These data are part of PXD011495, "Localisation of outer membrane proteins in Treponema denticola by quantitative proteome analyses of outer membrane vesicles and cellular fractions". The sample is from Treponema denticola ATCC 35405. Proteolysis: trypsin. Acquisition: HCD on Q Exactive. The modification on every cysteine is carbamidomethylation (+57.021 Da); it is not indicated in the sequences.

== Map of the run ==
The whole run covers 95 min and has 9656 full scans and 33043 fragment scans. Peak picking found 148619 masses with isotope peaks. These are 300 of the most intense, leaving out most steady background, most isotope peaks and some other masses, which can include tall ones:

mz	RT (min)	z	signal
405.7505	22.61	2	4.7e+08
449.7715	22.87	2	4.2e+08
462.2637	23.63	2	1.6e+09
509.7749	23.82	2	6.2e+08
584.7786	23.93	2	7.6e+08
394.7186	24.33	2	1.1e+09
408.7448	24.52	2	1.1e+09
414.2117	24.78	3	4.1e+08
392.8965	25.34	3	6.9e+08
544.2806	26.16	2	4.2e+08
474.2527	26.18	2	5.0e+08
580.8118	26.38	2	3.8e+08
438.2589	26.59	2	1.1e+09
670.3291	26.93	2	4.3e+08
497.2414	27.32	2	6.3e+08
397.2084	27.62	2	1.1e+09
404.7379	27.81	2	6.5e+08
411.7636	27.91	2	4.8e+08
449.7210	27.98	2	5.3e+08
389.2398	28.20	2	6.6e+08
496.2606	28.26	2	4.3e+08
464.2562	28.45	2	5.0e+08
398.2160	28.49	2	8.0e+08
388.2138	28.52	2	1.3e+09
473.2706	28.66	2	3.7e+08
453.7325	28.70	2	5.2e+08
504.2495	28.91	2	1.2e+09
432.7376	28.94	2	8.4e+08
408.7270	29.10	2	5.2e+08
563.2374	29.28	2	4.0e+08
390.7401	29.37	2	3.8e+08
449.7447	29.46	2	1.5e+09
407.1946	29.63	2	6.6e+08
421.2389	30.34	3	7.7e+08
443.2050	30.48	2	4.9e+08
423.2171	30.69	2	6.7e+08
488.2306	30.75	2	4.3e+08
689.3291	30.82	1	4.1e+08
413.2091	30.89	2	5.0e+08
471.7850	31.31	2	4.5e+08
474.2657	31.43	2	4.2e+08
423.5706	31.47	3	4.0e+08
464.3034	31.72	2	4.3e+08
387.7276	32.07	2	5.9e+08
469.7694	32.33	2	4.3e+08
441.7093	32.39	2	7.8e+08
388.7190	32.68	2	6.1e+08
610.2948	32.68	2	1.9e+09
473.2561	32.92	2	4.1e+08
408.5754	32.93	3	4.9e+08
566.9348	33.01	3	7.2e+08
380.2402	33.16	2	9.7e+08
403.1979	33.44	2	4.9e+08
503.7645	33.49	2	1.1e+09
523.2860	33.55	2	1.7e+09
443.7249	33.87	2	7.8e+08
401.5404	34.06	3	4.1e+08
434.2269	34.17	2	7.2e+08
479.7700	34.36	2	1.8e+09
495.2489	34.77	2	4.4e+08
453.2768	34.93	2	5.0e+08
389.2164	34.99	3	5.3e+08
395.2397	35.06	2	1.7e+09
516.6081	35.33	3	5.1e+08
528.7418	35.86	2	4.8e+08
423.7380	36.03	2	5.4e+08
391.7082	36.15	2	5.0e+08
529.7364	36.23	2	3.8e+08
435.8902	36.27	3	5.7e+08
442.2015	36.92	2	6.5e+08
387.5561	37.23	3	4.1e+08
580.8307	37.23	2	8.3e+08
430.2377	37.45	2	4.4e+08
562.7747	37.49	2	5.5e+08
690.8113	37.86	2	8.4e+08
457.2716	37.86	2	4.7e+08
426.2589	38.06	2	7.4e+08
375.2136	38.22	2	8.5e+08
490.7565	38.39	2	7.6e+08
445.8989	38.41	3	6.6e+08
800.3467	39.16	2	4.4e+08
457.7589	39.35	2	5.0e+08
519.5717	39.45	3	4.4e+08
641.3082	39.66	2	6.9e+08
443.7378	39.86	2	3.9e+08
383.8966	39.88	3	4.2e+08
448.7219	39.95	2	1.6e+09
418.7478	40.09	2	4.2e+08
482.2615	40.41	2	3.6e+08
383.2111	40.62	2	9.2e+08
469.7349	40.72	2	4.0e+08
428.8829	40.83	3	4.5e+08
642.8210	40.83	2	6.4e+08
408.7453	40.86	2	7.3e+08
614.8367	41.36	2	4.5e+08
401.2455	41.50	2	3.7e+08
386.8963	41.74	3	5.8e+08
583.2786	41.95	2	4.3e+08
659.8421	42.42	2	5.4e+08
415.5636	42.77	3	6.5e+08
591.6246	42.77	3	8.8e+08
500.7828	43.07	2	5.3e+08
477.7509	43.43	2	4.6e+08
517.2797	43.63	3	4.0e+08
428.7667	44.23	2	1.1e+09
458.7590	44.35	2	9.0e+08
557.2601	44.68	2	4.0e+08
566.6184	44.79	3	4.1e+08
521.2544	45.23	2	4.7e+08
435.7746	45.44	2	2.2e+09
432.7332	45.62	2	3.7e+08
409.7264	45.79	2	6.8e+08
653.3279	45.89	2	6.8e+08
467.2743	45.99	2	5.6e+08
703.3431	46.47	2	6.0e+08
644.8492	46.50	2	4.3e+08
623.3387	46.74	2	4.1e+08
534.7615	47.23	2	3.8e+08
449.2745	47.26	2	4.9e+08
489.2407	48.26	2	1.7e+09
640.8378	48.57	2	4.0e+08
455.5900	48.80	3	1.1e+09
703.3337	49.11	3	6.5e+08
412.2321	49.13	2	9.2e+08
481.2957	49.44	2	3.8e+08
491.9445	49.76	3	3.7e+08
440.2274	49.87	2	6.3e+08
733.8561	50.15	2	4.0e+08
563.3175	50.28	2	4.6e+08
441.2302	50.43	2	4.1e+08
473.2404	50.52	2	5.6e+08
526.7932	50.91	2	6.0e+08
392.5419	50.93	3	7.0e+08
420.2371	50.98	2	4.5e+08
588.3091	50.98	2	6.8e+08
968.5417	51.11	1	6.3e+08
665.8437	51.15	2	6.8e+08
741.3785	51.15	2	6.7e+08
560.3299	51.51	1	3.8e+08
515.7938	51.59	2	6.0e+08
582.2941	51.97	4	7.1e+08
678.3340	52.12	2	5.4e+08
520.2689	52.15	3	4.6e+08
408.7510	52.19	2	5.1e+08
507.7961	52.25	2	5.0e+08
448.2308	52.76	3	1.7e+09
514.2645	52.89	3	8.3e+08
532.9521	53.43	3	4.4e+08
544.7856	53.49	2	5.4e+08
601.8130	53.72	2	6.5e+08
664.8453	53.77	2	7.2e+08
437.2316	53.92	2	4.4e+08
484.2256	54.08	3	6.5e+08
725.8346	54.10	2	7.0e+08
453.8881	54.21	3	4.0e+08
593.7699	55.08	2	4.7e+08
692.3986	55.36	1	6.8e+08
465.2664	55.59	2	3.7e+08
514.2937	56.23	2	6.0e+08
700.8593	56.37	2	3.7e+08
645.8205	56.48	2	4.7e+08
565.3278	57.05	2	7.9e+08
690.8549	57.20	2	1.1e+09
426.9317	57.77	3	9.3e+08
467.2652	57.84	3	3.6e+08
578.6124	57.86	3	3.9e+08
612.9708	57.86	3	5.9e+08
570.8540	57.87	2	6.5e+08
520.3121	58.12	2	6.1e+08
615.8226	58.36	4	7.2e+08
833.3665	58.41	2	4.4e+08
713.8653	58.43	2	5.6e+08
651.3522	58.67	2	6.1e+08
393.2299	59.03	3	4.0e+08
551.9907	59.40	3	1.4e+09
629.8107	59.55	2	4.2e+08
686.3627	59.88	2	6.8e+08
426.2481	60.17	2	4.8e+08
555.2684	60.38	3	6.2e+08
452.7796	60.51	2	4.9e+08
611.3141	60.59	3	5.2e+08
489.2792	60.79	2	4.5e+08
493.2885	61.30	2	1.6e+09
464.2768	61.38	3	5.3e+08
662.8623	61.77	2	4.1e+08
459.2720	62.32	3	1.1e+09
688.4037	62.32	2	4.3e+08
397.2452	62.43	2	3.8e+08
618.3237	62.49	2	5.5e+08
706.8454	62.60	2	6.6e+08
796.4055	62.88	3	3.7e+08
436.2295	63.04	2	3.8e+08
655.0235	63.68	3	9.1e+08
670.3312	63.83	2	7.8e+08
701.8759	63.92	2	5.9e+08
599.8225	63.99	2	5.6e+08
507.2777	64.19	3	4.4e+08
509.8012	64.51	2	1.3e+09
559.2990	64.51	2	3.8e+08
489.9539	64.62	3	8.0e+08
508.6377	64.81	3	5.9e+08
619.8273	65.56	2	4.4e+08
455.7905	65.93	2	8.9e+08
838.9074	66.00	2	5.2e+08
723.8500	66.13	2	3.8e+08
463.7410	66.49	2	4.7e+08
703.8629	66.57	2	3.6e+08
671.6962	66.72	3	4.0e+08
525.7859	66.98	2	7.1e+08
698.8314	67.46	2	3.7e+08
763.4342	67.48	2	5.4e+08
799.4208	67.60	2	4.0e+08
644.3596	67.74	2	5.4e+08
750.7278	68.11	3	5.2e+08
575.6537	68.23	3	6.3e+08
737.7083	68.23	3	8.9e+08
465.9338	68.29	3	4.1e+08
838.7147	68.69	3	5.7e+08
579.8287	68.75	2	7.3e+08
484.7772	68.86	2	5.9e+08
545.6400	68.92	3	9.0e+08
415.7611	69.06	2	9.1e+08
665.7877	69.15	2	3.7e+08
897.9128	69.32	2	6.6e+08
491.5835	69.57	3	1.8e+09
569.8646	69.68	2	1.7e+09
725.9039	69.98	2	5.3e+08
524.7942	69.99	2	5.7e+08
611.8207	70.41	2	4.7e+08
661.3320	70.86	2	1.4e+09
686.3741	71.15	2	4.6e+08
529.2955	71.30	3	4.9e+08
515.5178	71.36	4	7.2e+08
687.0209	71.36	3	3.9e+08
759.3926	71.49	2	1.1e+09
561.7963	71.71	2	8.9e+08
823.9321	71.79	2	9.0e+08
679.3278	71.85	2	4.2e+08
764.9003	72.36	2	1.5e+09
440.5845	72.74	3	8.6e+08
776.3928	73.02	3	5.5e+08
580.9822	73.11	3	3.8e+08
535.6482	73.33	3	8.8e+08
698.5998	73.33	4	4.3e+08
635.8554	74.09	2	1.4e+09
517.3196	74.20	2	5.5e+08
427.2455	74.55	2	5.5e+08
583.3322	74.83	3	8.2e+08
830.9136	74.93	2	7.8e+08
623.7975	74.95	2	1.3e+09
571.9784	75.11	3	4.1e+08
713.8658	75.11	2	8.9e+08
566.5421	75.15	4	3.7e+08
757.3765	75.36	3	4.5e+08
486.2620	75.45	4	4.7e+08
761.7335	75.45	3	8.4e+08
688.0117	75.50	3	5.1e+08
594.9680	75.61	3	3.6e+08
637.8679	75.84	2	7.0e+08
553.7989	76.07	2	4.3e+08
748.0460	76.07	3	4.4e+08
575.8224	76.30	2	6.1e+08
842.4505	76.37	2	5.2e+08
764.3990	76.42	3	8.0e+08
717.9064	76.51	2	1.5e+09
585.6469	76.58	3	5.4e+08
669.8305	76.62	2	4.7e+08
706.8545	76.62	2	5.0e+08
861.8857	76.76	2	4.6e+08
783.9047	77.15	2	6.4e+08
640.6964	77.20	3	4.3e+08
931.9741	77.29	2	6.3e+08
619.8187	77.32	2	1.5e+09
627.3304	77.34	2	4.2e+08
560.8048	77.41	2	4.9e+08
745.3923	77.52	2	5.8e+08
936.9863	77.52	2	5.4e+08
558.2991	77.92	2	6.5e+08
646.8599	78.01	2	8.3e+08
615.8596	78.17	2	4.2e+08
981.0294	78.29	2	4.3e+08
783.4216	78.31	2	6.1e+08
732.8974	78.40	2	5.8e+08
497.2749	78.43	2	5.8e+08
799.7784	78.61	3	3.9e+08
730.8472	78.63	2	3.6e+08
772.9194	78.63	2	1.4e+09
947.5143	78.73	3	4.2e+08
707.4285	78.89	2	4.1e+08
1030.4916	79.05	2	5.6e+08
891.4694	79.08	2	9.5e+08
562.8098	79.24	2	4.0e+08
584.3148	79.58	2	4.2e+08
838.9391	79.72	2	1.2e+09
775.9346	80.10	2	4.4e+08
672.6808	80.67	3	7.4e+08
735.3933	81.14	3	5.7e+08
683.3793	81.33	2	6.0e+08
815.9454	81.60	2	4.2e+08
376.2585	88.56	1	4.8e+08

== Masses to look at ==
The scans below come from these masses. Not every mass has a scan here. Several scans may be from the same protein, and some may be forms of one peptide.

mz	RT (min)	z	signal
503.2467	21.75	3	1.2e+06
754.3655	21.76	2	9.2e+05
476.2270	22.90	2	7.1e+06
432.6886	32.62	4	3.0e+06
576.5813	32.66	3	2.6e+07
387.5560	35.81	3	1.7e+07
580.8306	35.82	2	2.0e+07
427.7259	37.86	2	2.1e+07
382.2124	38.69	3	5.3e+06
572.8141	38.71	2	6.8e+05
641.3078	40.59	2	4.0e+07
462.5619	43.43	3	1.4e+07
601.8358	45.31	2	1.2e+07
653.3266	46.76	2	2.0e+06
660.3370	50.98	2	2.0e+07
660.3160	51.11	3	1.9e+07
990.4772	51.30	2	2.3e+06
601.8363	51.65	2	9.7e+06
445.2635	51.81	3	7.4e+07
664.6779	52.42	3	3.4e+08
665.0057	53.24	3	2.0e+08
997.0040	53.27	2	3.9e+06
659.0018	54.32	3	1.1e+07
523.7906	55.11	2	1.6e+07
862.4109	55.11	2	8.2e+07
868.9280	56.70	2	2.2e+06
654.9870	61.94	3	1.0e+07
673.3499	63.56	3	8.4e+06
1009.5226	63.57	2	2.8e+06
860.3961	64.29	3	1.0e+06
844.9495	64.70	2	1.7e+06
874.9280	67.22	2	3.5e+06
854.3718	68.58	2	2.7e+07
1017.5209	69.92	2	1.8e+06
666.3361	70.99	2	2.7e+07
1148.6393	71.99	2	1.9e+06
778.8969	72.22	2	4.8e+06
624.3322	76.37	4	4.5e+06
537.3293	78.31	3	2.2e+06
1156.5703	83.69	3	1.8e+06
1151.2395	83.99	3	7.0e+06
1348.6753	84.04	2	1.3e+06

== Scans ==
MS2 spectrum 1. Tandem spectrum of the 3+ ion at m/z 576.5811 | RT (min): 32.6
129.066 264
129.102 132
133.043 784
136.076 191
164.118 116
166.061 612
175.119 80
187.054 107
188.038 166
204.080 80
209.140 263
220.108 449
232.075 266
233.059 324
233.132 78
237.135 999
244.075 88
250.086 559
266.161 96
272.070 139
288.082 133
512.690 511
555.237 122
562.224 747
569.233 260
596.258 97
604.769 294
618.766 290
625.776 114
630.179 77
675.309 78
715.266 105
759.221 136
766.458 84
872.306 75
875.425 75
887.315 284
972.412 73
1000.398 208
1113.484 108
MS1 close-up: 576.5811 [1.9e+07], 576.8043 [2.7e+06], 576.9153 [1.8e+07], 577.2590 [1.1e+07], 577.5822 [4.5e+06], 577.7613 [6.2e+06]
Peak annotations: 250.086 = y2; 237.135 = b2; 562.224 = b9^2+; 618.766 = b10^2+; 675.309 = b11^2+; 232.075 = y2-18; 209.140 = a2; 555.237 = int HKEC; 133.043 = imm(C(cam))
ID: VHKECCHGDLLECA (probable)

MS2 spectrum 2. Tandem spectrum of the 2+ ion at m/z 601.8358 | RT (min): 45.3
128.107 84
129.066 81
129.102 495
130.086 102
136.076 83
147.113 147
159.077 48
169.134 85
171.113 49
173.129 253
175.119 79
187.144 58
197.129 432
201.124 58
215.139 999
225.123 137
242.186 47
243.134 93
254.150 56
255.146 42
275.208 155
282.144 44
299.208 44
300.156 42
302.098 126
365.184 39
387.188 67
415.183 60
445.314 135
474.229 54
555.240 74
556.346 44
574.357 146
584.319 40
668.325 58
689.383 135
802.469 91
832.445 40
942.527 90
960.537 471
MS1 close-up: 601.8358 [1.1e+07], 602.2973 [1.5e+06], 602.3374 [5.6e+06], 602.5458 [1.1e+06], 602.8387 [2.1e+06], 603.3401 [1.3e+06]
Peak annotations: 147.113 = y1; 275.208 = y2; 445.314 = y4; 574.357 = y5; 689.383 = y6; 802.469 = y7; 960.537 = y9; 243.134 = b2; 300.156 = b3; 129.102 = y1-18; 130.086 = y1-17; 556.346 = y5-18; 942.527 = y9-18; 225.123 = b2-18; 282.144 = b3-18; 215.139 = a2; 159.077 = int GT; 171.113 = int IG; 242.186 = int LK; 299.208 = int GLK; 302.098 = int DEG; 387.188 = int GTID; 415.183 = int IDEG
ID: [Acetyl]-SIGTIDEGLKK (probable)

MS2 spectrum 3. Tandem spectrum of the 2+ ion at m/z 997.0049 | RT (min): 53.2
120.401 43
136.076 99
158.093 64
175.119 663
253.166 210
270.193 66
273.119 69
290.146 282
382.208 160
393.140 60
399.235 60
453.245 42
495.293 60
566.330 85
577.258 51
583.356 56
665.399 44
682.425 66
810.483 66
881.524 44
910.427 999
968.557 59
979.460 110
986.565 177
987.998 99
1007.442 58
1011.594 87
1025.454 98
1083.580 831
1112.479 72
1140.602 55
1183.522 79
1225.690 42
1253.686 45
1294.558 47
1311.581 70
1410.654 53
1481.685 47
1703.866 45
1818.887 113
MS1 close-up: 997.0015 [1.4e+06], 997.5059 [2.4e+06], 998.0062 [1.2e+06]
Peak annotations: 175.119 = y1; 290.146 = y2; 577.258 = y5; 910.427 = y8; 1025.454 = y9; 1112.479 = y10; 1183.522 = y11; 1311.581 = y12; 1410.654 = y13; 1481.685 = y14; 270.193 = b2; 399.235 = b3; 583.356 = b5; 682.425 = b6; 810.483 = b7; 881.524 = b8; 968.557 = b9; 1083.580 = b10; 1140.602 = b11; 1253.686 = b12; 1703.866 = b16; 1818.887 = b17; 158.093 = y1-17; 273.119 = y2-17; 1007.442 = y9-18; 1294.558 = y12-17; 253.166 = b2-17; 382.208 = b3-17; 495.293 = b4-17; 566.330 = b5-17; 665.399 = b6-17; 1225.690 = a12; 987.998 = prec-18^2+; 136.076 = imm(Y)
ID: IRELAVQASN[Deamidated]GIYSAEDR (confident)

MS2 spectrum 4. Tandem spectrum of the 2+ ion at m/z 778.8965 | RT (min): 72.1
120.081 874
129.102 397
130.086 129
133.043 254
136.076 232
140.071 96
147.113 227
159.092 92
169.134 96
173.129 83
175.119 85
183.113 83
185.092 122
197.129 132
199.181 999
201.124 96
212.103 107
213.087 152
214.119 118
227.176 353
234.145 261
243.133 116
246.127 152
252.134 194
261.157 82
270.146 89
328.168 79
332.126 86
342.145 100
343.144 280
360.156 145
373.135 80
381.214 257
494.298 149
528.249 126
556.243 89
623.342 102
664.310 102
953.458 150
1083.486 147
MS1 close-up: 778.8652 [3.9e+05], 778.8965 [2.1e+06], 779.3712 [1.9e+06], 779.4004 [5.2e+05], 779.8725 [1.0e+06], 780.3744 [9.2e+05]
Peak annotations: 147.113 = y1; 234.145 = y2; 381.214 = y3; 494.298 = y4; 623.342 = y5; 953.458 = y8; 227.176 = b2; 129.102 = y1-18; 130.086 = y1-17; 199.181 = a2; 243.133 = int IE; 373.135 = int NEE; 120.081 = imm(F)
ID: LIETFSNEELFSK (confident)

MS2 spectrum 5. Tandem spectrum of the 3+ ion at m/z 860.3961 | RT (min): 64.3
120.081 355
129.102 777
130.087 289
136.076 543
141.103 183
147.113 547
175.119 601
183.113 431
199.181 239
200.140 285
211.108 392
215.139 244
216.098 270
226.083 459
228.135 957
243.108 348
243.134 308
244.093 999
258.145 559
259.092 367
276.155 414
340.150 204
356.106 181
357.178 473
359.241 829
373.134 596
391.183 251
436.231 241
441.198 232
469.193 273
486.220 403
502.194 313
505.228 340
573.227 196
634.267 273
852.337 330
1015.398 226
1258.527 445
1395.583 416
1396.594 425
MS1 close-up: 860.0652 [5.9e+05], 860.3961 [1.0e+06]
Peak annotations: 147.113 = y1; 276.155 = y2; 391.183 = y3; 505.228 = y4; 634.267 = y5; 852.337 = y7; 1015.398 = y8; 1258.527 = y11; 1395.583 = y12; 228.135 = b2; 357.178 = b3; 486.220 = b4; 129.102 = y1-18; 130.087 = y1-17; 258.145 = y2-18; 211.108 = b2-17; 340.150 = b3-17; 469.193 = b4-17; 200.140 = a2; 215.139 = int EL-28; 216.098 = int NE-28; 226.083 = int NE-18; 243.134 = int EL; 244.093 = int NE; 259.092 = int EE; 373.134 = int NEE; 136.076 = imm(Y); 1396.594 = y12 isotope
ID: INEELIEN[Deamidated]QVHGSVYSMENDEK via the M+1 peak (possible); else INEELIENQVHGSVYSMENDEK via the M+2 peak (unlikely); else INEELIENQ[Deamidated]VHGSVYSMENDEK via the M+1 peak (unlikely)

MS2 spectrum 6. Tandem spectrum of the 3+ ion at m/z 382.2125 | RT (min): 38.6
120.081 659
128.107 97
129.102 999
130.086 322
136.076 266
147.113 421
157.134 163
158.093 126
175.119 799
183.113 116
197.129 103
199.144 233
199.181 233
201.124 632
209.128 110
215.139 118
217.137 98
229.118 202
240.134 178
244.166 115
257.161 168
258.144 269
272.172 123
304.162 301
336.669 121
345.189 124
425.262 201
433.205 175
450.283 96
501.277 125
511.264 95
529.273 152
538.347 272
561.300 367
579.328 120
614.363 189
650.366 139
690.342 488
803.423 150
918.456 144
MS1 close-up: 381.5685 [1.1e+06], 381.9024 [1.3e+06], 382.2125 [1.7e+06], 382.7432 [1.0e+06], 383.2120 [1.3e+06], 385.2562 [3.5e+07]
Peak annotations: 175.119 = y1; 304.162 = y2; 433.205 = y3; 561.300 = y4; 690.342 = y5; 803.423 = y6; 918.456 = y7; 158.093 = y1-17; 336.669 = y5-18^2+; 199.181 = a2
ID: ILDIEKEER (confident)

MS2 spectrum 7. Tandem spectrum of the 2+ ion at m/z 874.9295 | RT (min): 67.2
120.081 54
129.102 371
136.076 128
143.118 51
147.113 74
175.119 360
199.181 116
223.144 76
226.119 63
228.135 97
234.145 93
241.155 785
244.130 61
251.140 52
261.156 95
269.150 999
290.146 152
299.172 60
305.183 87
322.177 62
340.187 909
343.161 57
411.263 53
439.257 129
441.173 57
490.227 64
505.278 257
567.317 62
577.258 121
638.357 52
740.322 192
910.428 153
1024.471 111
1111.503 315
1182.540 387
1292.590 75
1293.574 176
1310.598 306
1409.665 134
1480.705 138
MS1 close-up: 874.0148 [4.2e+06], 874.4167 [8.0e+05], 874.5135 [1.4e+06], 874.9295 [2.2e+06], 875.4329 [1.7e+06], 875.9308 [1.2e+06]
Against scan 3, this peptide measures about 244.15 Da lighter. The peaks in common include scan 3's y1, y2, y5 and y8.
Peak annotations: 175.119 = y1; 290.146 = y2; 490.227 = y4; 577.258 = y5; 740.322 = y6; 910.428 = y8; 1024.471 = y9; 1111.503 = y10; 1182.540 = y11; 1310.598 = y12; 1409.665 = y13; 1480.705 = y14; 269.150 = b2; 340.187 = b3; 439.257 = b4; 567.317 = b5; 638.357 = b6; 1292.590 = y12-18; 1293.574 = y12-17; 251.140 = b2-18; 322.177 = b3-18; 241.155 = a2; 411.263 = a4; 228.135 = int VQ; 299.172 = int AVQ; 136.076 = imm(Y)
ID: [Delta:H(2)C(2)]-ELAVQASNGIYSAEDR (probable)

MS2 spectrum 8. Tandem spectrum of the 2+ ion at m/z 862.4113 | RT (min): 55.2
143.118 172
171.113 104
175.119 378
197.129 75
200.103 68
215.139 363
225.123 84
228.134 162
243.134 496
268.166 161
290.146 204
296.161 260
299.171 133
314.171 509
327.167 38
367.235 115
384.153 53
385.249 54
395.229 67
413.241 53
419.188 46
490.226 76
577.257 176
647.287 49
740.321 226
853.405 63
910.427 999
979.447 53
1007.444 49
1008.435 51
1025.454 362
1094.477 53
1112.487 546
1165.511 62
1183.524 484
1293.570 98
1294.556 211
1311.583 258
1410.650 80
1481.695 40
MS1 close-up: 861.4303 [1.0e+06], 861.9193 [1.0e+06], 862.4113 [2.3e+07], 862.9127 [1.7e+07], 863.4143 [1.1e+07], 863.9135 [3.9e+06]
Against scan 3, the neutral mass is about 269.19 Da lighter. The peaks in common include that scan's y5, y8, y9, y10, y11, y12, y13 and y14. Moved by the same mass: scan 3's b5 to 314.171 (b3 here), b6 to 413.241 (b4 here).
Peak annotations: 175.119 = y1; 290.146 = y2; 419.188 = y3; 490.226 = y4; 577.257 = y5; 740.321 = y6; 853.405 = y7; 910.427 = y8; 1025.454 = y9; 1112.487 = y10; 1183.524 = y11; 1311.583 = y12; 1410.650 = y13; 1481.695 = y14; 243.134 = b2; 314.171 = b3; 413.241 = b4; 1007.444 = y9-18; 1008.435 = y9-17; 1094.477 = y10-18; 1165.511 = y11-18; 1293.570 = y12-18; 1294.556 = y12-17; 647.287 = y12-18^2+; 225.123 = b2-18; 296.161 = b3-18; 395.229 = b4-18; 215.139 = a2; 143.118 = int AV-28; 171.113 = int AV; 200.103 = int QA; 228.134 = int VQ; 299.171 = int AVQ
ID: ELAVQASN[Deamidated]GIYSAEDR (confident)

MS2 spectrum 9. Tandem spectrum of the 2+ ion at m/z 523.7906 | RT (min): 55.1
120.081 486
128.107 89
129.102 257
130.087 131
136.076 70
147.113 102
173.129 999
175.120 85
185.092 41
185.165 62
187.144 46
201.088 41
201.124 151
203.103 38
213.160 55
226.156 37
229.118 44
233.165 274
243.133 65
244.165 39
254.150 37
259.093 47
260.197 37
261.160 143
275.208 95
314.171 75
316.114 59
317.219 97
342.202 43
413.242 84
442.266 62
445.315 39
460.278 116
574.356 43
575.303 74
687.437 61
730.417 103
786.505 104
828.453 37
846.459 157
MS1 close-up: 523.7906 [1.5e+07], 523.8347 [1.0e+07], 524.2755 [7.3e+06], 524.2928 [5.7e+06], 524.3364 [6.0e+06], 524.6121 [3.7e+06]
Peak annotations: 147.113 = y1; 260.197 = y2; 317.219 = y3; 460.278 = y4; 575.303 = y5; 846.459 = y8; 201.124 = b2; 129.102 = y1-18; 130.087 = y1-17; 442.266 = y4-18; 828.453 = y8-18; 173.129 = a2; 201.088 = int E[Methyl]G; 229.118 = int ID; 259.093 = int DE[Methyl]; 314.171 = int E[Methyl]GL; 316.114 = int DE[Methyl]G
ID: SIGTIDE[Methyl]GLK (probable)

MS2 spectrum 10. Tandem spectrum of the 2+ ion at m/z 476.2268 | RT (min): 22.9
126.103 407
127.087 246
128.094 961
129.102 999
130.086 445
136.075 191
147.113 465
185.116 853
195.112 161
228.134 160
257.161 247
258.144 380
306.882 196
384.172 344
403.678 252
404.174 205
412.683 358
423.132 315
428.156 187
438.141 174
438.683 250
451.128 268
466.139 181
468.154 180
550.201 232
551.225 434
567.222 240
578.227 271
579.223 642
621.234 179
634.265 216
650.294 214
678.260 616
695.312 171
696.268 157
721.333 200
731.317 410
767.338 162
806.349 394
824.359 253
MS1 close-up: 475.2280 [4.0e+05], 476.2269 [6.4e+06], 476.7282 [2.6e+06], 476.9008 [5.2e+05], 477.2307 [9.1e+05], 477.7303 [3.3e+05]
Peak annotations: no assignments
ID: no reliable match

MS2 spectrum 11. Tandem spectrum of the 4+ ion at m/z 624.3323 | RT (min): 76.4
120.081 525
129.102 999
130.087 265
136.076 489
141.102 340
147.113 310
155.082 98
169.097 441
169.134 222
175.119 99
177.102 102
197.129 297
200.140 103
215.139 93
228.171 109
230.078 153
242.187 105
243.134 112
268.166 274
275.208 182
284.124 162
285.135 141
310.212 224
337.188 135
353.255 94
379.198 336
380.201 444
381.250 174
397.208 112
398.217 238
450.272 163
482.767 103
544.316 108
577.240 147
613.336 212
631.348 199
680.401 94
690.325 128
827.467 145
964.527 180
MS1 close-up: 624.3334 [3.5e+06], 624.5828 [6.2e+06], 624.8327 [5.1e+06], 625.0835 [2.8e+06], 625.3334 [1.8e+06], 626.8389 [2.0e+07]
Peak annotations: 147.113 = y1; 275.208 = y2; 680.401 = y5; 827.467 = y6; 964.527 = y7; 482.767 = y7^2+; 169.097 = b2; 268.166 = b3; 381.250 = b4; 544.316 = b5; 631.348 = b6; 129.102 = y1-18; 130.087 = y1-17; 613.336 = b6-18; 141.102 = a2; 353.255 = a4; 169.134 = int PV-28; 197.129 = int PV; 215.139 = int LE-28; 230.078 = int DN; 242.187 = int IK; 243.134 = int LE; 284.124 = int PAD; 285.135 = int HF; 310.212 = int PVL; 398.217 = int FIH; 577.240 = int HFYE; 120.081 = imm(F); 136.076 = imm(Y)
ID: APVLYSPADNLEFIHFYEIKK (confident)

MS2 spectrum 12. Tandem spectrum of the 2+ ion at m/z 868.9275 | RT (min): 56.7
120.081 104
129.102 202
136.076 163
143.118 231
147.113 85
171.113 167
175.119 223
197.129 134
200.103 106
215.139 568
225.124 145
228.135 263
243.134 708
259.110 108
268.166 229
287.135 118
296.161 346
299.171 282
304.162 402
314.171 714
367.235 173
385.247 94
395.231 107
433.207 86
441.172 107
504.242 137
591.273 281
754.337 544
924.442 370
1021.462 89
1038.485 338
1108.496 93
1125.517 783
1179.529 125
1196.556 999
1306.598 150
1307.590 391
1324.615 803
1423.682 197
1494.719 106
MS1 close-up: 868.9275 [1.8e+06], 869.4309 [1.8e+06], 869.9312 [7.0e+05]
Peak annotations: no assignments
ID: none found

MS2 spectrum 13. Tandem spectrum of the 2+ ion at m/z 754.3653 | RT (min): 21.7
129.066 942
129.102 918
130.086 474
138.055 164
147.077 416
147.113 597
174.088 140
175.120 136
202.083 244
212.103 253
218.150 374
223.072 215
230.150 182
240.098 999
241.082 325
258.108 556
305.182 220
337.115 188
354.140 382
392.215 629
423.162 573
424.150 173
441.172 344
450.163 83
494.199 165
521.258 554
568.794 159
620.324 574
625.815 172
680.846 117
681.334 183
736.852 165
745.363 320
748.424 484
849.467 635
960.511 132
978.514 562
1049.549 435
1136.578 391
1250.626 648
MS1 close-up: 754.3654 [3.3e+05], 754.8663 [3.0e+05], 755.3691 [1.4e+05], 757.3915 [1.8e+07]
Peak annotations: 147.113 = y1; 218.150 = y2; 305.182 = y3; 392.215 = y4; 521.258 = y5; 620.324 = y6; 748.424 = y7; 849.467 = y8; 978.514 = y9; 1049.549 = y10; 1136.578 = y11; 568.794 = y11^2+; 1250.626 = y12; 625.815 = y12^2+; 258.108 = b2; 129.102 = y1-18; 130.086 = y1-17; 680.846 = y13-18^2+; 681.334 = y13-17^2+; 240.098 = b2-18; 241.082 = b2-17; 354.140 = b3-18; 441.172 = b4-18; 745.363 = prec-18^2+; 174.088 = int NS-28; 202.083 = int NS; 230.150 = int TK
ID: EQNSAETKVESSAK (confident)

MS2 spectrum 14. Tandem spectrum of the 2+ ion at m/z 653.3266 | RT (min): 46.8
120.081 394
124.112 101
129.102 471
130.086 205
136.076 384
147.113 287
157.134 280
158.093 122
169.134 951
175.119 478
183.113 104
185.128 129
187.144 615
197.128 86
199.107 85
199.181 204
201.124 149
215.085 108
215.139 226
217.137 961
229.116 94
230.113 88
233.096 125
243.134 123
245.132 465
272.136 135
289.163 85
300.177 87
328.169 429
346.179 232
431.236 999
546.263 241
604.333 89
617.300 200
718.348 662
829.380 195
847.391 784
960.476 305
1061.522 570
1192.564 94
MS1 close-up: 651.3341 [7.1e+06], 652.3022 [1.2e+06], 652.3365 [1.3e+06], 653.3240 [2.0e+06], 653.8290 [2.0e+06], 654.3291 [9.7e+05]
Peak annotations: 175.119 = y1; 289.163 = y2; 431.236 = y4; 546.263 = y5; 617.300 = y6; 718.348 = y7; 847.391 = y8; 960.476 = y9; 1061.522 = y10; 1192.564 = y11; 245.132 = b2; 346.179 = b3; 158.093 = y1-17; 272.136 = y2-17; 829.380 = y8-18; 328.169 = b3-18; 217.137 = a2; 187.144 = int TI-28; 197.128 = int TI-18; 215.085 = int MT-18; 215.139 = int TI; 233.096 = int MT; 243.134 = int IE
ID: IMTIETADAANR (confident)

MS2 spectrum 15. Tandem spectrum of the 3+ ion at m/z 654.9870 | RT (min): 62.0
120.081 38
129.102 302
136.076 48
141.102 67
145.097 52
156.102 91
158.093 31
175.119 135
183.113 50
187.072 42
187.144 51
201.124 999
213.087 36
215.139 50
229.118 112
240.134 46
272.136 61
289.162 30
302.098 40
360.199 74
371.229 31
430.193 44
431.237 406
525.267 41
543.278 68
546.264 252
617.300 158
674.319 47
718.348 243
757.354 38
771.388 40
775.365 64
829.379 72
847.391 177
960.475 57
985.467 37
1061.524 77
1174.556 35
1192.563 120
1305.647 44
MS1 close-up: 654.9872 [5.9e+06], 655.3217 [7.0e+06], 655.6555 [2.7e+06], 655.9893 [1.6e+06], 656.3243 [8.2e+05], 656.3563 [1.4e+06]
Compared with scan 14, this peptide measures about 657.30 Da heavier. The peaks in common include that scan's y4, y5, y6, y7, y8, y9, y10 and y11.
Peak annotations: 175.119 = y1; 289.162 = y2; 360.199 = y3; 431.237 = y4; 546.264 = y5; 617.300 = y6; 718.348 = y7; 847.391 = y8; 960.475 = y9; 1061.524 = y10; 1192.563 = y11; 1305.647 = y12; 229.118 = b2; 771.388 = b7; 158.093 = y1-17; 272.136 = y2-17; 829.379 = y8-18; 1174.556 = y11-18; 985.467 = b9-18; 201.124 = a2; 187.072 = int AD; 187.144 = int TI-28; 215.139 = int TI; 302.098 = int GDE; 371.229 = int EKI; 430.193 = int GDEK
ID: DIGDEKIMTIETADAANR (confident)

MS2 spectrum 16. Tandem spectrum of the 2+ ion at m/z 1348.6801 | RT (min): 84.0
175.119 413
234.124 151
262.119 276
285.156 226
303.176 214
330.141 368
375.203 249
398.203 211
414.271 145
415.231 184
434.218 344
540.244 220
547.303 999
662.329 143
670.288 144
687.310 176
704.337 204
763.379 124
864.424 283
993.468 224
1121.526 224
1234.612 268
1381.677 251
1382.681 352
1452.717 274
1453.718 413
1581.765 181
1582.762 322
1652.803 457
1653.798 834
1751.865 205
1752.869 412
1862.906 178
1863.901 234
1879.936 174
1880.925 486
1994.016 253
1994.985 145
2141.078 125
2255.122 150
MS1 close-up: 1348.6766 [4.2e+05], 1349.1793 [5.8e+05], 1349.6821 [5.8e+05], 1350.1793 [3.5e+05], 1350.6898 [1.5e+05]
Peak annotations: 175.119 = y1; 303.176 = y2; 434.218 = y3; 547.303 = y4; 662.329 = y5; 763.379 = y6; 864.424 = y7; 993.468 = y8; 1121.526 = y9; 1234.612 = y10; 1381.677 = y11; 1452.717 = y12; 1581.765 = y13; 1652.803 = y14; 1751.865 = y15; 1879.936 = y16; 330.141 = b4; 704.337 = b7; 1862.906 = y16-17; 540.244 = b6-17; 687.310 = b7-17; 234.124 = int NF-28; 262.119 = int NF; 285.156 = int NGI; 375.203 = int INF; 1382.681 = y11 isotope; 1453.718 = y12 isotope; 1582.762 = y13 isotope; 1653.798 = y14 isotope; 1752.869 = y15 isotope; 1863.901 = y16-17 isotope
ID: ASNGINFIQVAEAFLQETTDIMQR (probable)

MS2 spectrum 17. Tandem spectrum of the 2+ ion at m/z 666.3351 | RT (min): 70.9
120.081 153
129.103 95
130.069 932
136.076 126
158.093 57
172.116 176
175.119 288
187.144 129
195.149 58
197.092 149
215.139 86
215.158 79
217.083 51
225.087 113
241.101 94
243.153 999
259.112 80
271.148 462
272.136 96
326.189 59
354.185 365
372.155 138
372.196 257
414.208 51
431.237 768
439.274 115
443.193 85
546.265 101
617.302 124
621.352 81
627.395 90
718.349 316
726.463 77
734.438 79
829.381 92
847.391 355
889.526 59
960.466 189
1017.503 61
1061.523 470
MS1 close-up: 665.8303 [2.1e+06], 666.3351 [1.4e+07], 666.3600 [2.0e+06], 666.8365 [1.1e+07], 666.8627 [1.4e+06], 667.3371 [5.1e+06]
Relative to scan 14, the neutral mass is about 26.02 Da heavier. Recurring here: that scan's y1, y4, y5, y6, y7, y8 and y10. Shifted by that mass: scan 14's b2 to 271.148, b3 to 372.196.
Peak annotations: 175.119 = y1; 431.237 = y4; 546.265 = y5; 617.302 = y6; 718.349 = y7; 847.391 = y8; 1061.523 = y10; 271.148 = b2; 372.196 = b3; 158.093 = y1-17; 272.136 = y2-17; 414.208 = y4-17; 829.381 = y8-18; 354.185 = b3-18; 243.153 = a2; 187.144 = int TI-28; 215.139 = int TI; 372.155 = int DAAN
ID: [Delta:H(2)C(2)]-IMTIETADAANR (likely)

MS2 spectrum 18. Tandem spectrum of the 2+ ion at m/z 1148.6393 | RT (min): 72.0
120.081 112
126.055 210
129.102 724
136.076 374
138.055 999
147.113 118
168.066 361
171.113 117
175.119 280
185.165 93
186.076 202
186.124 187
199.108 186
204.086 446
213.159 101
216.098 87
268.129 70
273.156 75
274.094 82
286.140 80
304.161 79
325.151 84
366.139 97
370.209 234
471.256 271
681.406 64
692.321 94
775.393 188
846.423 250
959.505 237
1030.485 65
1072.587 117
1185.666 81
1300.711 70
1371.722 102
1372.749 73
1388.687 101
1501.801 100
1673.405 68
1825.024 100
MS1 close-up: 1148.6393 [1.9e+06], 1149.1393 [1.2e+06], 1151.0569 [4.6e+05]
Peak annotations: 147.113 = y1; 692.321 = y6; 1388.687 = y13; 1501.801 = y14; 1825.024 = y17; 199.108 = b2; 286.140 = b3; 471.256 = b5; 129.102 = y1-18; 1030.485 = y9-18; 268.129 = b3-18; 325.151 = b4-18; 171.113 = a2
ID: TPSGKPIIIGGLLQVEQNSSEK via the M+1 peak (probable)

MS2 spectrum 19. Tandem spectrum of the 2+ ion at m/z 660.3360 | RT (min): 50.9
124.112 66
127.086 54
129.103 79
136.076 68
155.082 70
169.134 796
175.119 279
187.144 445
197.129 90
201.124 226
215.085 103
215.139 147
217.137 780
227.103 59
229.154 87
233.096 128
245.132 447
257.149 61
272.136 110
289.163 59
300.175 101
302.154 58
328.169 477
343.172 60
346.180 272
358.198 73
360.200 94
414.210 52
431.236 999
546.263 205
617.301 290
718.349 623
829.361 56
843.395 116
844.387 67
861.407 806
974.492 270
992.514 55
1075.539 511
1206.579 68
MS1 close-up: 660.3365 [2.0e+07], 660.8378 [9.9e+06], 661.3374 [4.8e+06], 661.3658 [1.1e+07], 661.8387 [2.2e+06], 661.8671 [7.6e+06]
Compared with scan 14, the neutral mass is about 14.02 Da heavier. Shared peaks include that scan's b2, b3, y1, y2, y4, y5, y6 and y7. Moved by the same mass: that scan's y8 to 861.407, y9 to 974.492, y10 to 1075.539, y11 to 1206.579.
Peak annotations: 175.119 = y1; 289.163 = y2; 360.200 = y3; 431.236 = y4; 546.263 = y5; 617.301 = y6; 718.349 = y7; 861.407 = y8; 974.492 = y9; 1075.539 = y10; 1206.579 = y11; 245.132 = b2; 346.180 = b3; 272.136 = y2-17; 343.172 = y3-17; 414.210 = y4-17; 843.395 = y8-18; 844.387 = y8-17; 328.169 = b3-18; 217.137 = a2; 187.144 = int TI-28; 197.129 = int TI-18; 215.085 = int MT-18; 215.139 = int TI; 229.154 = int IE[Methyl]-28; 233.096 = int MT; 257.149 = int IE[Methyl]; 358.198 = int TIE[Methyl]
ID: IMTIE[Methyl]TADAANR (probable)

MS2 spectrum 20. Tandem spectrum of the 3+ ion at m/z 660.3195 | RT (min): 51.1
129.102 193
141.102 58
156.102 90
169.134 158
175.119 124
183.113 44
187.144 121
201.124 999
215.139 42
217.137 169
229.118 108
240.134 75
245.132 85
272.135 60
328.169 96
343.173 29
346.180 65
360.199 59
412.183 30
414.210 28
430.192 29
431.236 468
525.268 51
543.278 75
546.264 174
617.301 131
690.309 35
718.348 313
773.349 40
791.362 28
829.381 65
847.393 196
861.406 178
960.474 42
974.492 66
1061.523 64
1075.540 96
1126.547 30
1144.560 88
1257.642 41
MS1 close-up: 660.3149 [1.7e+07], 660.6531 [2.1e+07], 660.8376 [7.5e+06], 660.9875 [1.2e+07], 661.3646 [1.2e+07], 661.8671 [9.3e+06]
Relative to scan 15, the neutral mass is about 16.00 Da heavier. Recurring here: scan 15's y3, y4, y5, y6, y7, y8, y9 and y10.
Peak annotations: 175.119 = y1; 360.199 = y3; 431.236 = y4; 546.264 = y5; 617.301 = y6; 718.348 = y7; 847.393 = y8; 960.474 = y9; 1061.523 = y10; 229.118 = b2; 272.135 = y2-17; 343.173 = y3-17; 414.210 = y4-17; 829.381 = y8-18; 1144.560 = y11-64; 1257.642 = y12-64; 201.124 = a2; 187.144 = int TI-28; 215.139 = int TI; 430.192 = int GDEK
ID: DIGDEKIM[Oxidation]TIETADAANR (confident)

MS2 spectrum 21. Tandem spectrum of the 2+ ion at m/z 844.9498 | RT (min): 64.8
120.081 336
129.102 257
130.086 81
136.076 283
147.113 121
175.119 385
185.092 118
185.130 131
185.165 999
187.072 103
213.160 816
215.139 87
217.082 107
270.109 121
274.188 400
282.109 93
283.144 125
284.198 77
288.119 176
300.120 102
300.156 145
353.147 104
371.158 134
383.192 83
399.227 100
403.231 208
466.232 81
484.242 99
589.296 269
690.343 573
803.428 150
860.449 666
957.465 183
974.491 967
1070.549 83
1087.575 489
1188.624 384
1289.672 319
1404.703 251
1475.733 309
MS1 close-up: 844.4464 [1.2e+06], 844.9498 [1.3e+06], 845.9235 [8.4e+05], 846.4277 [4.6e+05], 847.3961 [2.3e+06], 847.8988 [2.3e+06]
Peak annotations: 175.119 = y1; 274.188 = y2; 403.231 = y3; 589.296 = y5; 690.343 = y6; 803.428 = y7; 860.449 = y8; 974.491 = y9; 1087.575 = y10; 1188.624 = y11; 1289.672 = y12; 1404.703 = y13; 1475.733 = y14; 213.160 = b2; 284.198 = b3; 399.227 = b4; 957.465 = y9-17; 1070.549 = y10-17; 185.165 = a2; 185.130 = int LA; 187.072 = int AD; 215.139 = int TL; 217.082 = int DT; 270.109 = int ADT-18; 288.119 = int ADT; 300.156 = int LAD
ID: VLADTTLNGITGEEVR via the M+1 peak (confident)

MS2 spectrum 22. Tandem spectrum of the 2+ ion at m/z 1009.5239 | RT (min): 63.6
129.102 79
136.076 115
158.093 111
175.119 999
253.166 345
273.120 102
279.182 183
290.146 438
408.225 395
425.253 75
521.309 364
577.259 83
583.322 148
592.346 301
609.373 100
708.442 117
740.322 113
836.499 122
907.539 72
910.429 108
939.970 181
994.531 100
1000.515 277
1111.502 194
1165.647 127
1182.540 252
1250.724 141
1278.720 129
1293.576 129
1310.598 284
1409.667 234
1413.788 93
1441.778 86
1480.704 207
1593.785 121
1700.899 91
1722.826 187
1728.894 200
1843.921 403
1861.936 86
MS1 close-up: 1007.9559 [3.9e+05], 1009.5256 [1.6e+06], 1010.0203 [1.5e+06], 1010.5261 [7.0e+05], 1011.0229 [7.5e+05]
Against scan 7, the neutral mass is about 269.19 Da heavier. Shared peaks include that scan's y5, y6, y8, y10, y11, y12, y13 and y14. Moved by the same mass: scan 7's b3 to 609.373 (b5 here), b4 to 708.442 (b6 here), b5 to 836.499 (b7 here), b6 to 907.539 (b8 here).
Peak annotations: 175.119 = y1; 290.146 = y2; 577.259 = y5; 740.322 = y6; 910.429 = y8; 1111.502 = y10; 1182.540 = y11; 1310.598 = y12; 1409.667 = y13; 1480.704 = y14; 1593.785 = y15; 1722.826 = y16; 939.970 = y17^2+; 425.253 = b3; 609.373 = b5; 708.442 = b6; 836.499 = b7; 907.539 = b8; 583.322 = b11^2+; 1278.720 = b12; 1441.778 = b13; 1728.894 = b16; 1843.921 = b17; 158.093 = y1-17; 273.120 = y2-17; 1293.576 = y12-17; 279.182 = b2-17; 408.225 = b3-17; 521.309 = b4-17; 592.346 = b5-17; 1250.724 = a12; 1413.788 = a13; 1700.899 = a16; 1000.515 = prec-18^2+; 136.076 = imm(Y)
ID: [Delta:H(2)C(2)]-IRELAVQASNGIYSAEDR (probable)

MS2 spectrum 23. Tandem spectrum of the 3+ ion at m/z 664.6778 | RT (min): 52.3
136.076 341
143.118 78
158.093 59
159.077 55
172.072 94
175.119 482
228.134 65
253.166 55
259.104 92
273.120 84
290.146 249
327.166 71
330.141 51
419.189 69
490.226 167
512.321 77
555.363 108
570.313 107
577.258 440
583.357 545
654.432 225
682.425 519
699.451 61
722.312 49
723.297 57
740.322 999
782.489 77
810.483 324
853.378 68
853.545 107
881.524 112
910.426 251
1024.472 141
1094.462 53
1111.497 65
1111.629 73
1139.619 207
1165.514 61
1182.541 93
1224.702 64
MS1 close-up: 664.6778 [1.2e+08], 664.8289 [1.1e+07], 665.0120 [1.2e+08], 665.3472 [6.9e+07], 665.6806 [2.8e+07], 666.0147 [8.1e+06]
Compared with scan 3, the neutral mass is about 0.98 Da lighter. Recurring here: scan 3's b5, b6, b7, b8, y1, y2, y5 and y8. Shifted by that mass: that scan's b11 to 1139.619, y9 to 1024.472, y10 to 1111.497, y11 to 1182.541.
Peak annotations: 175.119 = y1; 290.146 = y2; 419.189 = y3; 490.226 = y4; 577.258 = y5; 740.322 = y6; 910.426 = y8; 1024.472 = y9; 1111.497 = y10; 1182.541 = y11; 512.321 = b4; 583.357 = b5; 682.425 = b6; 810.483 = b7; 881.524 = b8; 1139.619 = b11; 570.313 = b11^2+; 158.093 = y1-17; 273.120 = y2-17; 722.312 = y6-18; 723.297 = y6-17; 1165.514 = y11-17; 253.166 = b2-17; 555.363 = a5; 654.432 = a6; 782.489 = a7; 1111.629 = a11; 159.077 = int AS; 172.072 = int NG; 228.134 = int VQ; 259.104 = int SNG; 330.141 = int ASNG; 136.076 = imm(Y)
ID: IRELAVQASNGIYSAEDR (confident)

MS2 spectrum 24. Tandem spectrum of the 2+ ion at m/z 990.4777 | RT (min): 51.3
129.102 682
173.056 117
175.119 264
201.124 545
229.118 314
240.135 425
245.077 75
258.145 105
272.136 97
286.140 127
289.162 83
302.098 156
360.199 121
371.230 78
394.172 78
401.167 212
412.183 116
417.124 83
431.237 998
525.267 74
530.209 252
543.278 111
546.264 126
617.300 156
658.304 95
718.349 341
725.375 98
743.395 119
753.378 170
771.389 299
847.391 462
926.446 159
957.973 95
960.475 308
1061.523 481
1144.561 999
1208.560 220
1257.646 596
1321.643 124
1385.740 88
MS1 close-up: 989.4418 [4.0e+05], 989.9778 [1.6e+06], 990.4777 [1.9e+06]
Peak annotations: 175.119 = y1; 289.162 = y2; 360.199 = y3; 431.237 = y4; 546.264 = y5; 617.300 = y6; 718.349 = y7; 847.391 = y8; 960.475 = y9; 1061.523 = y10; 1208.560 = y11; 1321.643 = y12; 725.375 = y13^2+; 229.118 = b2; 286.140 = b3; 401.167 = b4; 530.209 = b5; 658.304 = b6; 771.389 = b7; 272.136 = y2-17; 1144.561 = y11-64; 1257.646 = y12-64; 1385.740 = y13-64; 753.378 = b7-18; 201.124 = a2; 258.145 = a3; 743.395 = a7; 957.973 = prec-64^2+; 173.056 = int GD; 245.077 = int DE; 302.098 = int GDE; 371.230 = int EKI
ID: DIGDEKIM[Oxidation]TIETADAANR via the M+1 peak (confident)

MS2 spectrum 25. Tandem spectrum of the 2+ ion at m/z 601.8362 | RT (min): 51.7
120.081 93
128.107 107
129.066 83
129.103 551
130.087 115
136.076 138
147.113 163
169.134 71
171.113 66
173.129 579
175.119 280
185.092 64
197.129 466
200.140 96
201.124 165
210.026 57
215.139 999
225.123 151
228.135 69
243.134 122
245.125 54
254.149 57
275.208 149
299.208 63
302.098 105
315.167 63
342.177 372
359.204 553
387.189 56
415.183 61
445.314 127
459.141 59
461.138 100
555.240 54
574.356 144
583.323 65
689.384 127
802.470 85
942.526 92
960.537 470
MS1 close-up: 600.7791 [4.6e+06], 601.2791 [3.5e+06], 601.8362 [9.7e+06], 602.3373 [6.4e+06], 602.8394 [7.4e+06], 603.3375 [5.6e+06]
The same precursor as scan 2, but 6 min later. The peaks in common include scan 2's b2, y1, y2, y4, y5, y6, y7 and y9.
Peak annotations: 147.113 = y1; 275.208 = y2; 445.314 = y4; 574.356 = y5; 689.384 = y6; 802.470 = y7; 960.537 = y9; 243.134 = b2; 129.103 = y1-18; 130.087 = y1-17; 942.526 = y9-18; 225.123 = b2-18; 215.139 = a2; 299.208 = int GLK; 302.098 = int DEG; 387.189 = int GTID; 415.183 = int IDEG
ID: [Acetyl]-SIGTIDEGLKK (likely)

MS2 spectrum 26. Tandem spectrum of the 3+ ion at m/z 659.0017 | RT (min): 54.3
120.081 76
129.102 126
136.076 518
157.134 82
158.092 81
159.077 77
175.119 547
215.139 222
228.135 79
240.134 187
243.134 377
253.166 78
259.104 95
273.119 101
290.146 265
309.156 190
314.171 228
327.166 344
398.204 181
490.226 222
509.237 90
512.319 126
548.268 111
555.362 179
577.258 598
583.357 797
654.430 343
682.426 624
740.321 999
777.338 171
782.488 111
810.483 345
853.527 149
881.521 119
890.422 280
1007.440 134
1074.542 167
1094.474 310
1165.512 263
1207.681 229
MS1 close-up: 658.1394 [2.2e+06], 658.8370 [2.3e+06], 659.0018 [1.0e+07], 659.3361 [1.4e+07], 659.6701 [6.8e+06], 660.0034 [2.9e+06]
Compared with scan 23, this peptide measures about 17.03 Da lighter. Shared peaks include scan 23's b6, b7, b8, y1, y2, y4, y5 and y6. Shifted by that mass: that scan's y9 to 1007.440, y10 to 1094.474, y11 to 1165.512.
Peak annotations: 175.119 = y1; 290.146 = y2; 490.226 = y4; 577.258 = y5; 740.321 = y6; 1007.440 = y9; 1094.474 = y10; 1165.512 = y11; 512.319 = b4; 583.357 = b5; 682.426 = b6; 810.483 = b7; 881.521 = b8; 158.092 = y1-17; 273.119 = y2-17; 253.166 = b2-17; 555.362 = a5; 654.430 = a6; 782.488 = a7; 853.527 = a8; 159.077 = int AS; 215.139 = int EL-28; 228.135 = int VQ; 243.134 = int EL; 314.171 = int ELA; 136.076 = imm(Y)
ID: IRELAVQASN[Ammonia-loss]GIYSAEDR (likely)

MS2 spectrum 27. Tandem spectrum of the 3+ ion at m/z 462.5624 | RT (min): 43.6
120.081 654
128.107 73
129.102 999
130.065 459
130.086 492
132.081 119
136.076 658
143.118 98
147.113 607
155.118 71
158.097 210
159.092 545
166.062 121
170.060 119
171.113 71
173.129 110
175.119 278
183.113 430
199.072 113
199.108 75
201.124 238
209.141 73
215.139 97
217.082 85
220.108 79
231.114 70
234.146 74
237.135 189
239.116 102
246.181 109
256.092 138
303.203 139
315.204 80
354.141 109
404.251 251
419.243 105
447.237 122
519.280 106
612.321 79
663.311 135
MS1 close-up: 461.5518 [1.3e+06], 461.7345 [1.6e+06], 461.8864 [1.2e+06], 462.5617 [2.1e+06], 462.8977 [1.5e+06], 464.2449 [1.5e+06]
Peak annotations: 147.113 = y1; 246.181 = y2; 303.203 = y3; 404.251 = y4; 519.280 = y5; 129.102 = y1-18; 130.086 = y1-17; 447.237 = b4-18; 663.311 = b6-18; 201.124 = a2; 354.141 = int HTD; 159.092 = imm(W)
ID: EVVHTDWDTGVK (probable)

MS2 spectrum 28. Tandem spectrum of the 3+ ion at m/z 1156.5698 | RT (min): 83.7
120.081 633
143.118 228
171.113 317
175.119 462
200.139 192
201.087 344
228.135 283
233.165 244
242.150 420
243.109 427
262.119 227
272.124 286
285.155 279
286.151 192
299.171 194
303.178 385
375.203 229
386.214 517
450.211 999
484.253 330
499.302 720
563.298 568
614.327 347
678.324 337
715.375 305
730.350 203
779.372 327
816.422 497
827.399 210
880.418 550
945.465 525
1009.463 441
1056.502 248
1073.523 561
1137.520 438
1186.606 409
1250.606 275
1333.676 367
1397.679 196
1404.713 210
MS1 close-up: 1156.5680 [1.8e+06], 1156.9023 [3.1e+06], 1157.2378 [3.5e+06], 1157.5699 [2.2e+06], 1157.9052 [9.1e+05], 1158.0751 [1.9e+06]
Peak annotations: 175.119 = y1; 303.178 = y2; 450.211 = y3; 563.298 = y4; 678.324 = y5; 779.372 = y6; 880.418 = y7; 1009.463 = y8; 1137.520 = y9; 1250.606 = y10; 1397.679 = y11; 171.113 = b2; 285.155 = b3; 484.253 = b5; 827.399 = b9; 286.151 = y2-17; 386.214 = y3-64; 499.302 = y4-64; 614.327 = y5-64; 715.375 = y6-64; 816.422 = y7-64; 945.465 = y8-64; 1073.523 = y9-64; 1186.606 = y10-64; 1333.676 = y11-64; 1404.713 = y12-64; 143.118 = a2; 200.139 = int LN-28; 201.087 = int AE; 228.135 = int LN; 242.150 = int IQ; 243.109 = int NQ; 262.119 = int NF; 272.124 = int AEA; 299.171 = int QVA; 375.203 = int INF; 120.081 = imm(F)
ID: GLNQASANASNGINFIQVAEAFLQETTDIM[Oxidation]QR (probable)

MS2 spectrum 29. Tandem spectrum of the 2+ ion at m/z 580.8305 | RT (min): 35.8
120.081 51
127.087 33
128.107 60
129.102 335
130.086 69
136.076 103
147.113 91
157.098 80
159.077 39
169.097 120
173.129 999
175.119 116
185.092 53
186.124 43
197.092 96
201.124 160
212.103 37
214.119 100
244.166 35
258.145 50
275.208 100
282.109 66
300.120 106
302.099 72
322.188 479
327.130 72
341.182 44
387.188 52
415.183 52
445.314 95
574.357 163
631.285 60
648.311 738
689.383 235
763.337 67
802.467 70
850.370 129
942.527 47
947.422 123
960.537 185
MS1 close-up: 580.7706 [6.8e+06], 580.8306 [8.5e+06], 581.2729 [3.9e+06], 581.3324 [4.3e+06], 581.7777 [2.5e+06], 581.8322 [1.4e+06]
Against scan 2, the neutral mass is about 42.01 Da lighter. Recurring here: that scan's y1, y2, y4, y5, y6, y7 and y9. Shifted by that mass: scan 2's b2 to 201.124, b3 to 258.145.
Peak annotations: 147.113 = y1; 275.208 = y2; 445.314 = y4; 574.357 = y5; 689.383 = y6; 802.467 = y7; 960.537 = y9; 201.124 = b2; 258.145 = b3; 129.102 = y1-18; 130.086 = y1-17; 942.527 = y9-18; 341.182 = b4-18; 173.129 = a2; 159.077 = int GT; 302.099 = int DEG; 387.188 = int GTID; 415.183 = int IDEG
ID: SIGTIDEGLKK (confident)

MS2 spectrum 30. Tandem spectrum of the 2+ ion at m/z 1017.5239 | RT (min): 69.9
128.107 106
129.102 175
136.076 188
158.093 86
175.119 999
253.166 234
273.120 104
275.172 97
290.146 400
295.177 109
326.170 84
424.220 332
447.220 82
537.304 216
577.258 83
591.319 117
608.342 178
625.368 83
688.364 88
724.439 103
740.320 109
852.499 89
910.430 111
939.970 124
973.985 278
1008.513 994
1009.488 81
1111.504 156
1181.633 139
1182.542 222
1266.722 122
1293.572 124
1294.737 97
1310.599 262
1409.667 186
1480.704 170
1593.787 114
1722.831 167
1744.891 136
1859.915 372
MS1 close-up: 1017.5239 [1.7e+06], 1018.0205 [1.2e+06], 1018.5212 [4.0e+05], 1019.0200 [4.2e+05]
Compared with scan 23, the neutral mass is about 42.02 Da heavier. Shared peaks include scan 23's y1, y2, y5, y6, y8, y10 and y11. Shifted by that mass, divided by the ion's charge: scan 23's b5 to 625.368, b6 to 724.439, b7 to 852.499, b11 to 1181.633, b11^2+ to 591.319.
Peak annotations: 175.119 = y1; 290.146 = y2; 577.258 = y5; 740.320 = y6; 910.430 = y8; 1111.504 = y10; 1182.542 = y11; 1310.599 = y12; 1409.667 = y13; 1480.704 = y14; 1593.787 = y15; 1722.831 = y16; 939.970 = y17^2+; 625.368 = b5; 724.439 = b6; 852.499 = b7; 1181.633 = b11; 591.319 = b11^2+; 1744.891 = b16; 1859.915 = b17; 158.093 = y1-17; 273.120 = y2-17; 1293.572 = y12-17; 295.177 = b2-17; 424.220 = b3-17; 537.304 = b4-17; 608.342 = b5-17; 128.107 = a1; 1008.513 = prec-18^2+; 136.076 = imm(Y)
ID: [Acetyl]-IRELAVQASNGIYSAEDR (probable)

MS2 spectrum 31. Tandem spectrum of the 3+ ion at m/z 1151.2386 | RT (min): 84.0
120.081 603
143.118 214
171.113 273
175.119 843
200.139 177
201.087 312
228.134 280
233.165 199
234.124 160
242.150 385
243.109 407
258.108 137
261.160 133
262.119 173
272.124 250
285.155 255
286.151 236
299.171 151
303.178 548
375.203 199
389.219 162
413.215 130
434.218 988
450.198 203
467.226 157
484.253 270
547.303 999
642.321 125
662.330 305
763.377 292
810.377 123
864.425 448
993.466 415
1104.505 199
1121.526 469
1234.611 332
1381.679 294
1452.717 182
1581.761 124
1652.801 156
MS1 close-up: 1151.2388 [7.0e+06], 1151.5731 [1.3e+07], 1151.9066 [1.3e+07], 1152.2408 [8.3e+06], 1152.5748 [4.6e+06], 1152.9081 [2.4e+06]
Compared with scan 28, this peptide measures about 15.99 Da lighter. Shared peaks include that scan's b2, b3, b5, y1 and y2. Moved by the same mass: that scan's y3 to 434.218, y4 to 547.303, y5 to 662.330, y6 to 763.377, y7 to 864.425.
Peak annotations: 175.119 = y1; 303.178 = y2; 434.218 = y3; 547.303 = y4; 662.330 = y5; 763.377 = y6; 864.425 = y7; 993.466 = y8; 1121.526 = y9; 1234.611 = y10; 1381.679 = y11; 1452.717 = y12; 1581.761 = y13; 1652.801 = y14; 171.113 = b2; 285.155 = b3; 413.215 = b4; 484.253 = b5; 642.321 = b7; 286.151 = y2-17; 1104.505 = y9-17; 467.226 = b5-17; 810.377 = b9-17; 143.118 = a2; 200.139 = int LN-28; 201.087 = int AE; 228.134 = int LN; 233.165 = int FI-28; 234.124 = int NF-28; 242.150 = int IQ; 243.109 = int NQ; 258.108 = int QE; 261.160 = int FI; 262.119 = int NF; 272.124 = int AEA; 299.171 = int QVA; 375.203 = int INF; 389.219 = int FIQ; 120.081 = imm(F)
ID: GLNQASANASNGINFIQVAEAFLQETTDIMQR (confident)

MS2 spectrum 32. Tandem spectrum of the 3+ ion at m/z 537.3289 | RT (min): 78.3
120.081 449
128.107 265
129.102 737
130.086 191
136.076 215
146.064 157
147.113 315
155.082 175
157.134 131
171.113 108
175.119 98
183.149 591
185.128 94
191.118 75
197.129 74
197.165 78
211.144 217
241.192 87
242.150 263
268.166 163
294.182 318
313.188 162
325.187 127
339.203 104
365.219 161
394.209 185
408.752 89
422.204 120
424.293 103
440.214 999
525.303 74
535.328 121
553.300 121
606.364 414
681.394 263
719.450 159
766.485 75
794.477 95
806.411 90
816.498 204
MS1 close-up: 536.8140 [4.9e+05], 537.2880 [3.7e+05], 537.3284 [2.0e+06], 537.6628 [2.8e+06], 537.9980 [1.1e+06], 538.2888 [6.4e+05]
Peak annotations: 147.113 = y1; 294.182 = y2; 365.219 = y3; 535.328 = y5; 268.166 = y5^2+; 606.364 = y6; 719.450 = y7; 816.498 = y8; 408.752 = y8^2+; 681.394 = b7; 794.477 = b8; 129.102 = y1-18; 130.086 = y1-17; 766.485 = a8; 242.150 = int IAG; 313.188 = int AGLA; 325.187 = int PGLG; 339.203 = int PIAG; 440.214 = int PGLGD; 553.300 = int PGLGDI; 120.081 = imm(F)
ID: KIPGLGDIPIAGLAFK (confident)

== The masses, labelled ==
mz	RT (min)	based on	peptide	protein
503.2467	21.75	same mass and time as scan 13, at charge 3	EQNSAETKVESSAK	Lipoprotein, putative (Q73QM2)
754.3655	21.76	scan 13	EQNSAETKVESSAK	Lipoprotein, putative (Q73QM2)
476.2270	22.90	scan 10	not assigned	-
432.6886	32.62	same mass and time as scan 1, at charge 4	VHKECCHGDLLECA	-
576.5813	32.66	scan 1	VHKECCHGDLLECA	-
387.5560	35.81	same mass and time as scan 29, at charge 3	SIGTIDEGLKK	Flagellin (Q73MN1)
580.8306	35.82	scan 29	SIGTIDEGLKK	Flagellin (Q73MN1)
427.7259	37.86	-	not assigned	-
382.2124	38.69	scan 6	ILDIEKEER	Conserved domain protein (Q73MF2)
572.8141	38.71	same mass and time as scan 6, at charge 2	ILDIEKEER	Conserved domain protein (Q73MF2)
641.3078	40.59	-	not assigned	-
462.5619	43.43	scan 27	EVVHTDWDTGVK	Lipoprotein, putative (Q73QM2)
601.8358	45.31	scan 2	[Acetyl]-SIGTIDEGLKK	Flagellin (Q73MN1)
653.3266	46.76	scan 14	IMTIETADAANR	Flagellin (Q73MN1)
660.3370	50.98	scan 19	IMTIE[Methyl]TADAANR	Flagellin (Q73MN1)
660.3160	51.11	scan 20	DIGDEKIM[Oxidation]TIETADAANR	Flagellin (Q73MN1)
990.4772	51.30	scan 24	DIGDEKIM[Oxidation]TIETADAANR via the M+1 peak	Flagellin (Q73MN1)
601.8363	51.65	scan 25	[Acetyl]-SIGTIDEGLKK (uncertain)	Flagellin (Q73MN1), if the peptide is right
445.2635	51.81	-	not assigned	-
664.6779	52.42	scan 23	IRELAVQASNGIYSAEDR	Flagellin (Q73MN1)
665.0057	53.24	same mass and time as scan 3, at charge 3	IRELAVQASN[Deamidated]GIYSAEDR	Flagellin (Q73MN1)
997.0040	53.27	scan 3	IRELAVQASN[Deamidated]GIYSAEDR	Flagellin (Q73MN1)
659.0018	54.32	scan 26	IRELAVQASN[Ammonia-loss]GIYSAEDR (uncertain)	Flagellin (Q73MN1), if the peptide is right
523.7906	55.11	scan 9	SIGTIDE[Methyl]GLK	Flagellin (Q73MN1)
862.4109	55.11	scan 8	ELAVQASN[Deamidated]GIYSAEDR	Flagellin (Q73MN1)
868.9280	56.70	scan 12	not assigned	-
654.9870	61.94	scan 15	DIGDEKIMTIETADAANR	Flagellin (Q73MN1)
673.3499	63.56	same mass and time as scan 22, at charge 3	[Delta:H(2)C(2)]-IRELAVQASNGIYSAEDR	Flagellin (Q73MN1)
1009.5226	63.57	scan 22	[Delta:H(2)C(2)]-IRELAVQASNGIYSAEDR	Flagellin (Q73MN1)
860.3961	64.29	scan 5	INEELIEN[Deamidated]QVHGSVYSMENDEK via the M+1 peak (uncertain)	Lipoprotein, putative (Q73QM2)
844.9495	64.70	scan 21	VLADTTLNGITGEEVR via the M+1 peak	Conserved domain protein (Q73MF2)
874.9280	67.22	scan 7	[Delta:H(2)C(2)]-ELAVQASNGIYSAEDR	Flagellin (Q73MN1)
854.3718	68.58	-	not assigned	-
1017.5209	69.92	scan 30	[Acetyl]-IRELAVQASNGIYSAEDR	Flagellin (Q73MN1)
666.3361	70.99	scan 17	[Delta:H(2)C(2)]-IMTIETADAANR (uncertain)	Flagellin (Q73MN1), if the peptide is right
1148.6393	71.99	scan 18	TPSGKPIIIGGLLQVEQNSSEK via the M+1 peak	Conserved domain protein (Q73MF2)
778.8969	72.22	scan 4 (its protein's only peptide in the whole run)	LIETFSNEELFSK	ClbS/DfsB family four-helix bundle protein (Q73PY6) (rests on one peptide)
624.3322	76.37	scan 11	APVLYSPADNLEFIHFYEIKK	Lipoprotein, putative (Q73QM2)
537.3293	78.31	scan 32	KIPGLGDIPIAGLAFK	Conserved domain protein (Q73MF2)
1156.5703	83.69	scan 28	GLNQASANASNGINFIQVAEAFLQETTDIM[Oxidation]QR	Flagellin (Q73MN1)
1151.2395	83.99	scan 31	GLNQASANASNGINFIQVAEAFLQETTDIMQR	Flagellin (Q73MN1)
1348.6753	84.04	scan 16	ASNGINFIQVAEAFLQETTDIMQR	Flagellin (Q73MN1)

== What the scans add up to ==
- Scans 2, 3, 7, 8, 9, 14, 15, 16, 19, 20, 22, 23, 24, 28, 29, 30 and 31: 8 peptides of Flagellin (TDE_1477, Q73MN1). These scans cover residues 58-107 and 181-209 of its 286 residues. Scans 17, 25 and 26 may belong here too.
- Scans 5, 11, 13 and 27: 4 peptides of Lipoprotein, putative (TDE_0421, Q73QM2). These scans cover residues 27-40, 113-133, 183-204 and 225-236 of its 428 residues.
- Scans 6, 18, 21 and 32: 4 peptides of Conserved domain protein (TDE_1556, Q73MF2). These scans cover residues 81-89, 220-235 and 316-353 of its 400 residues.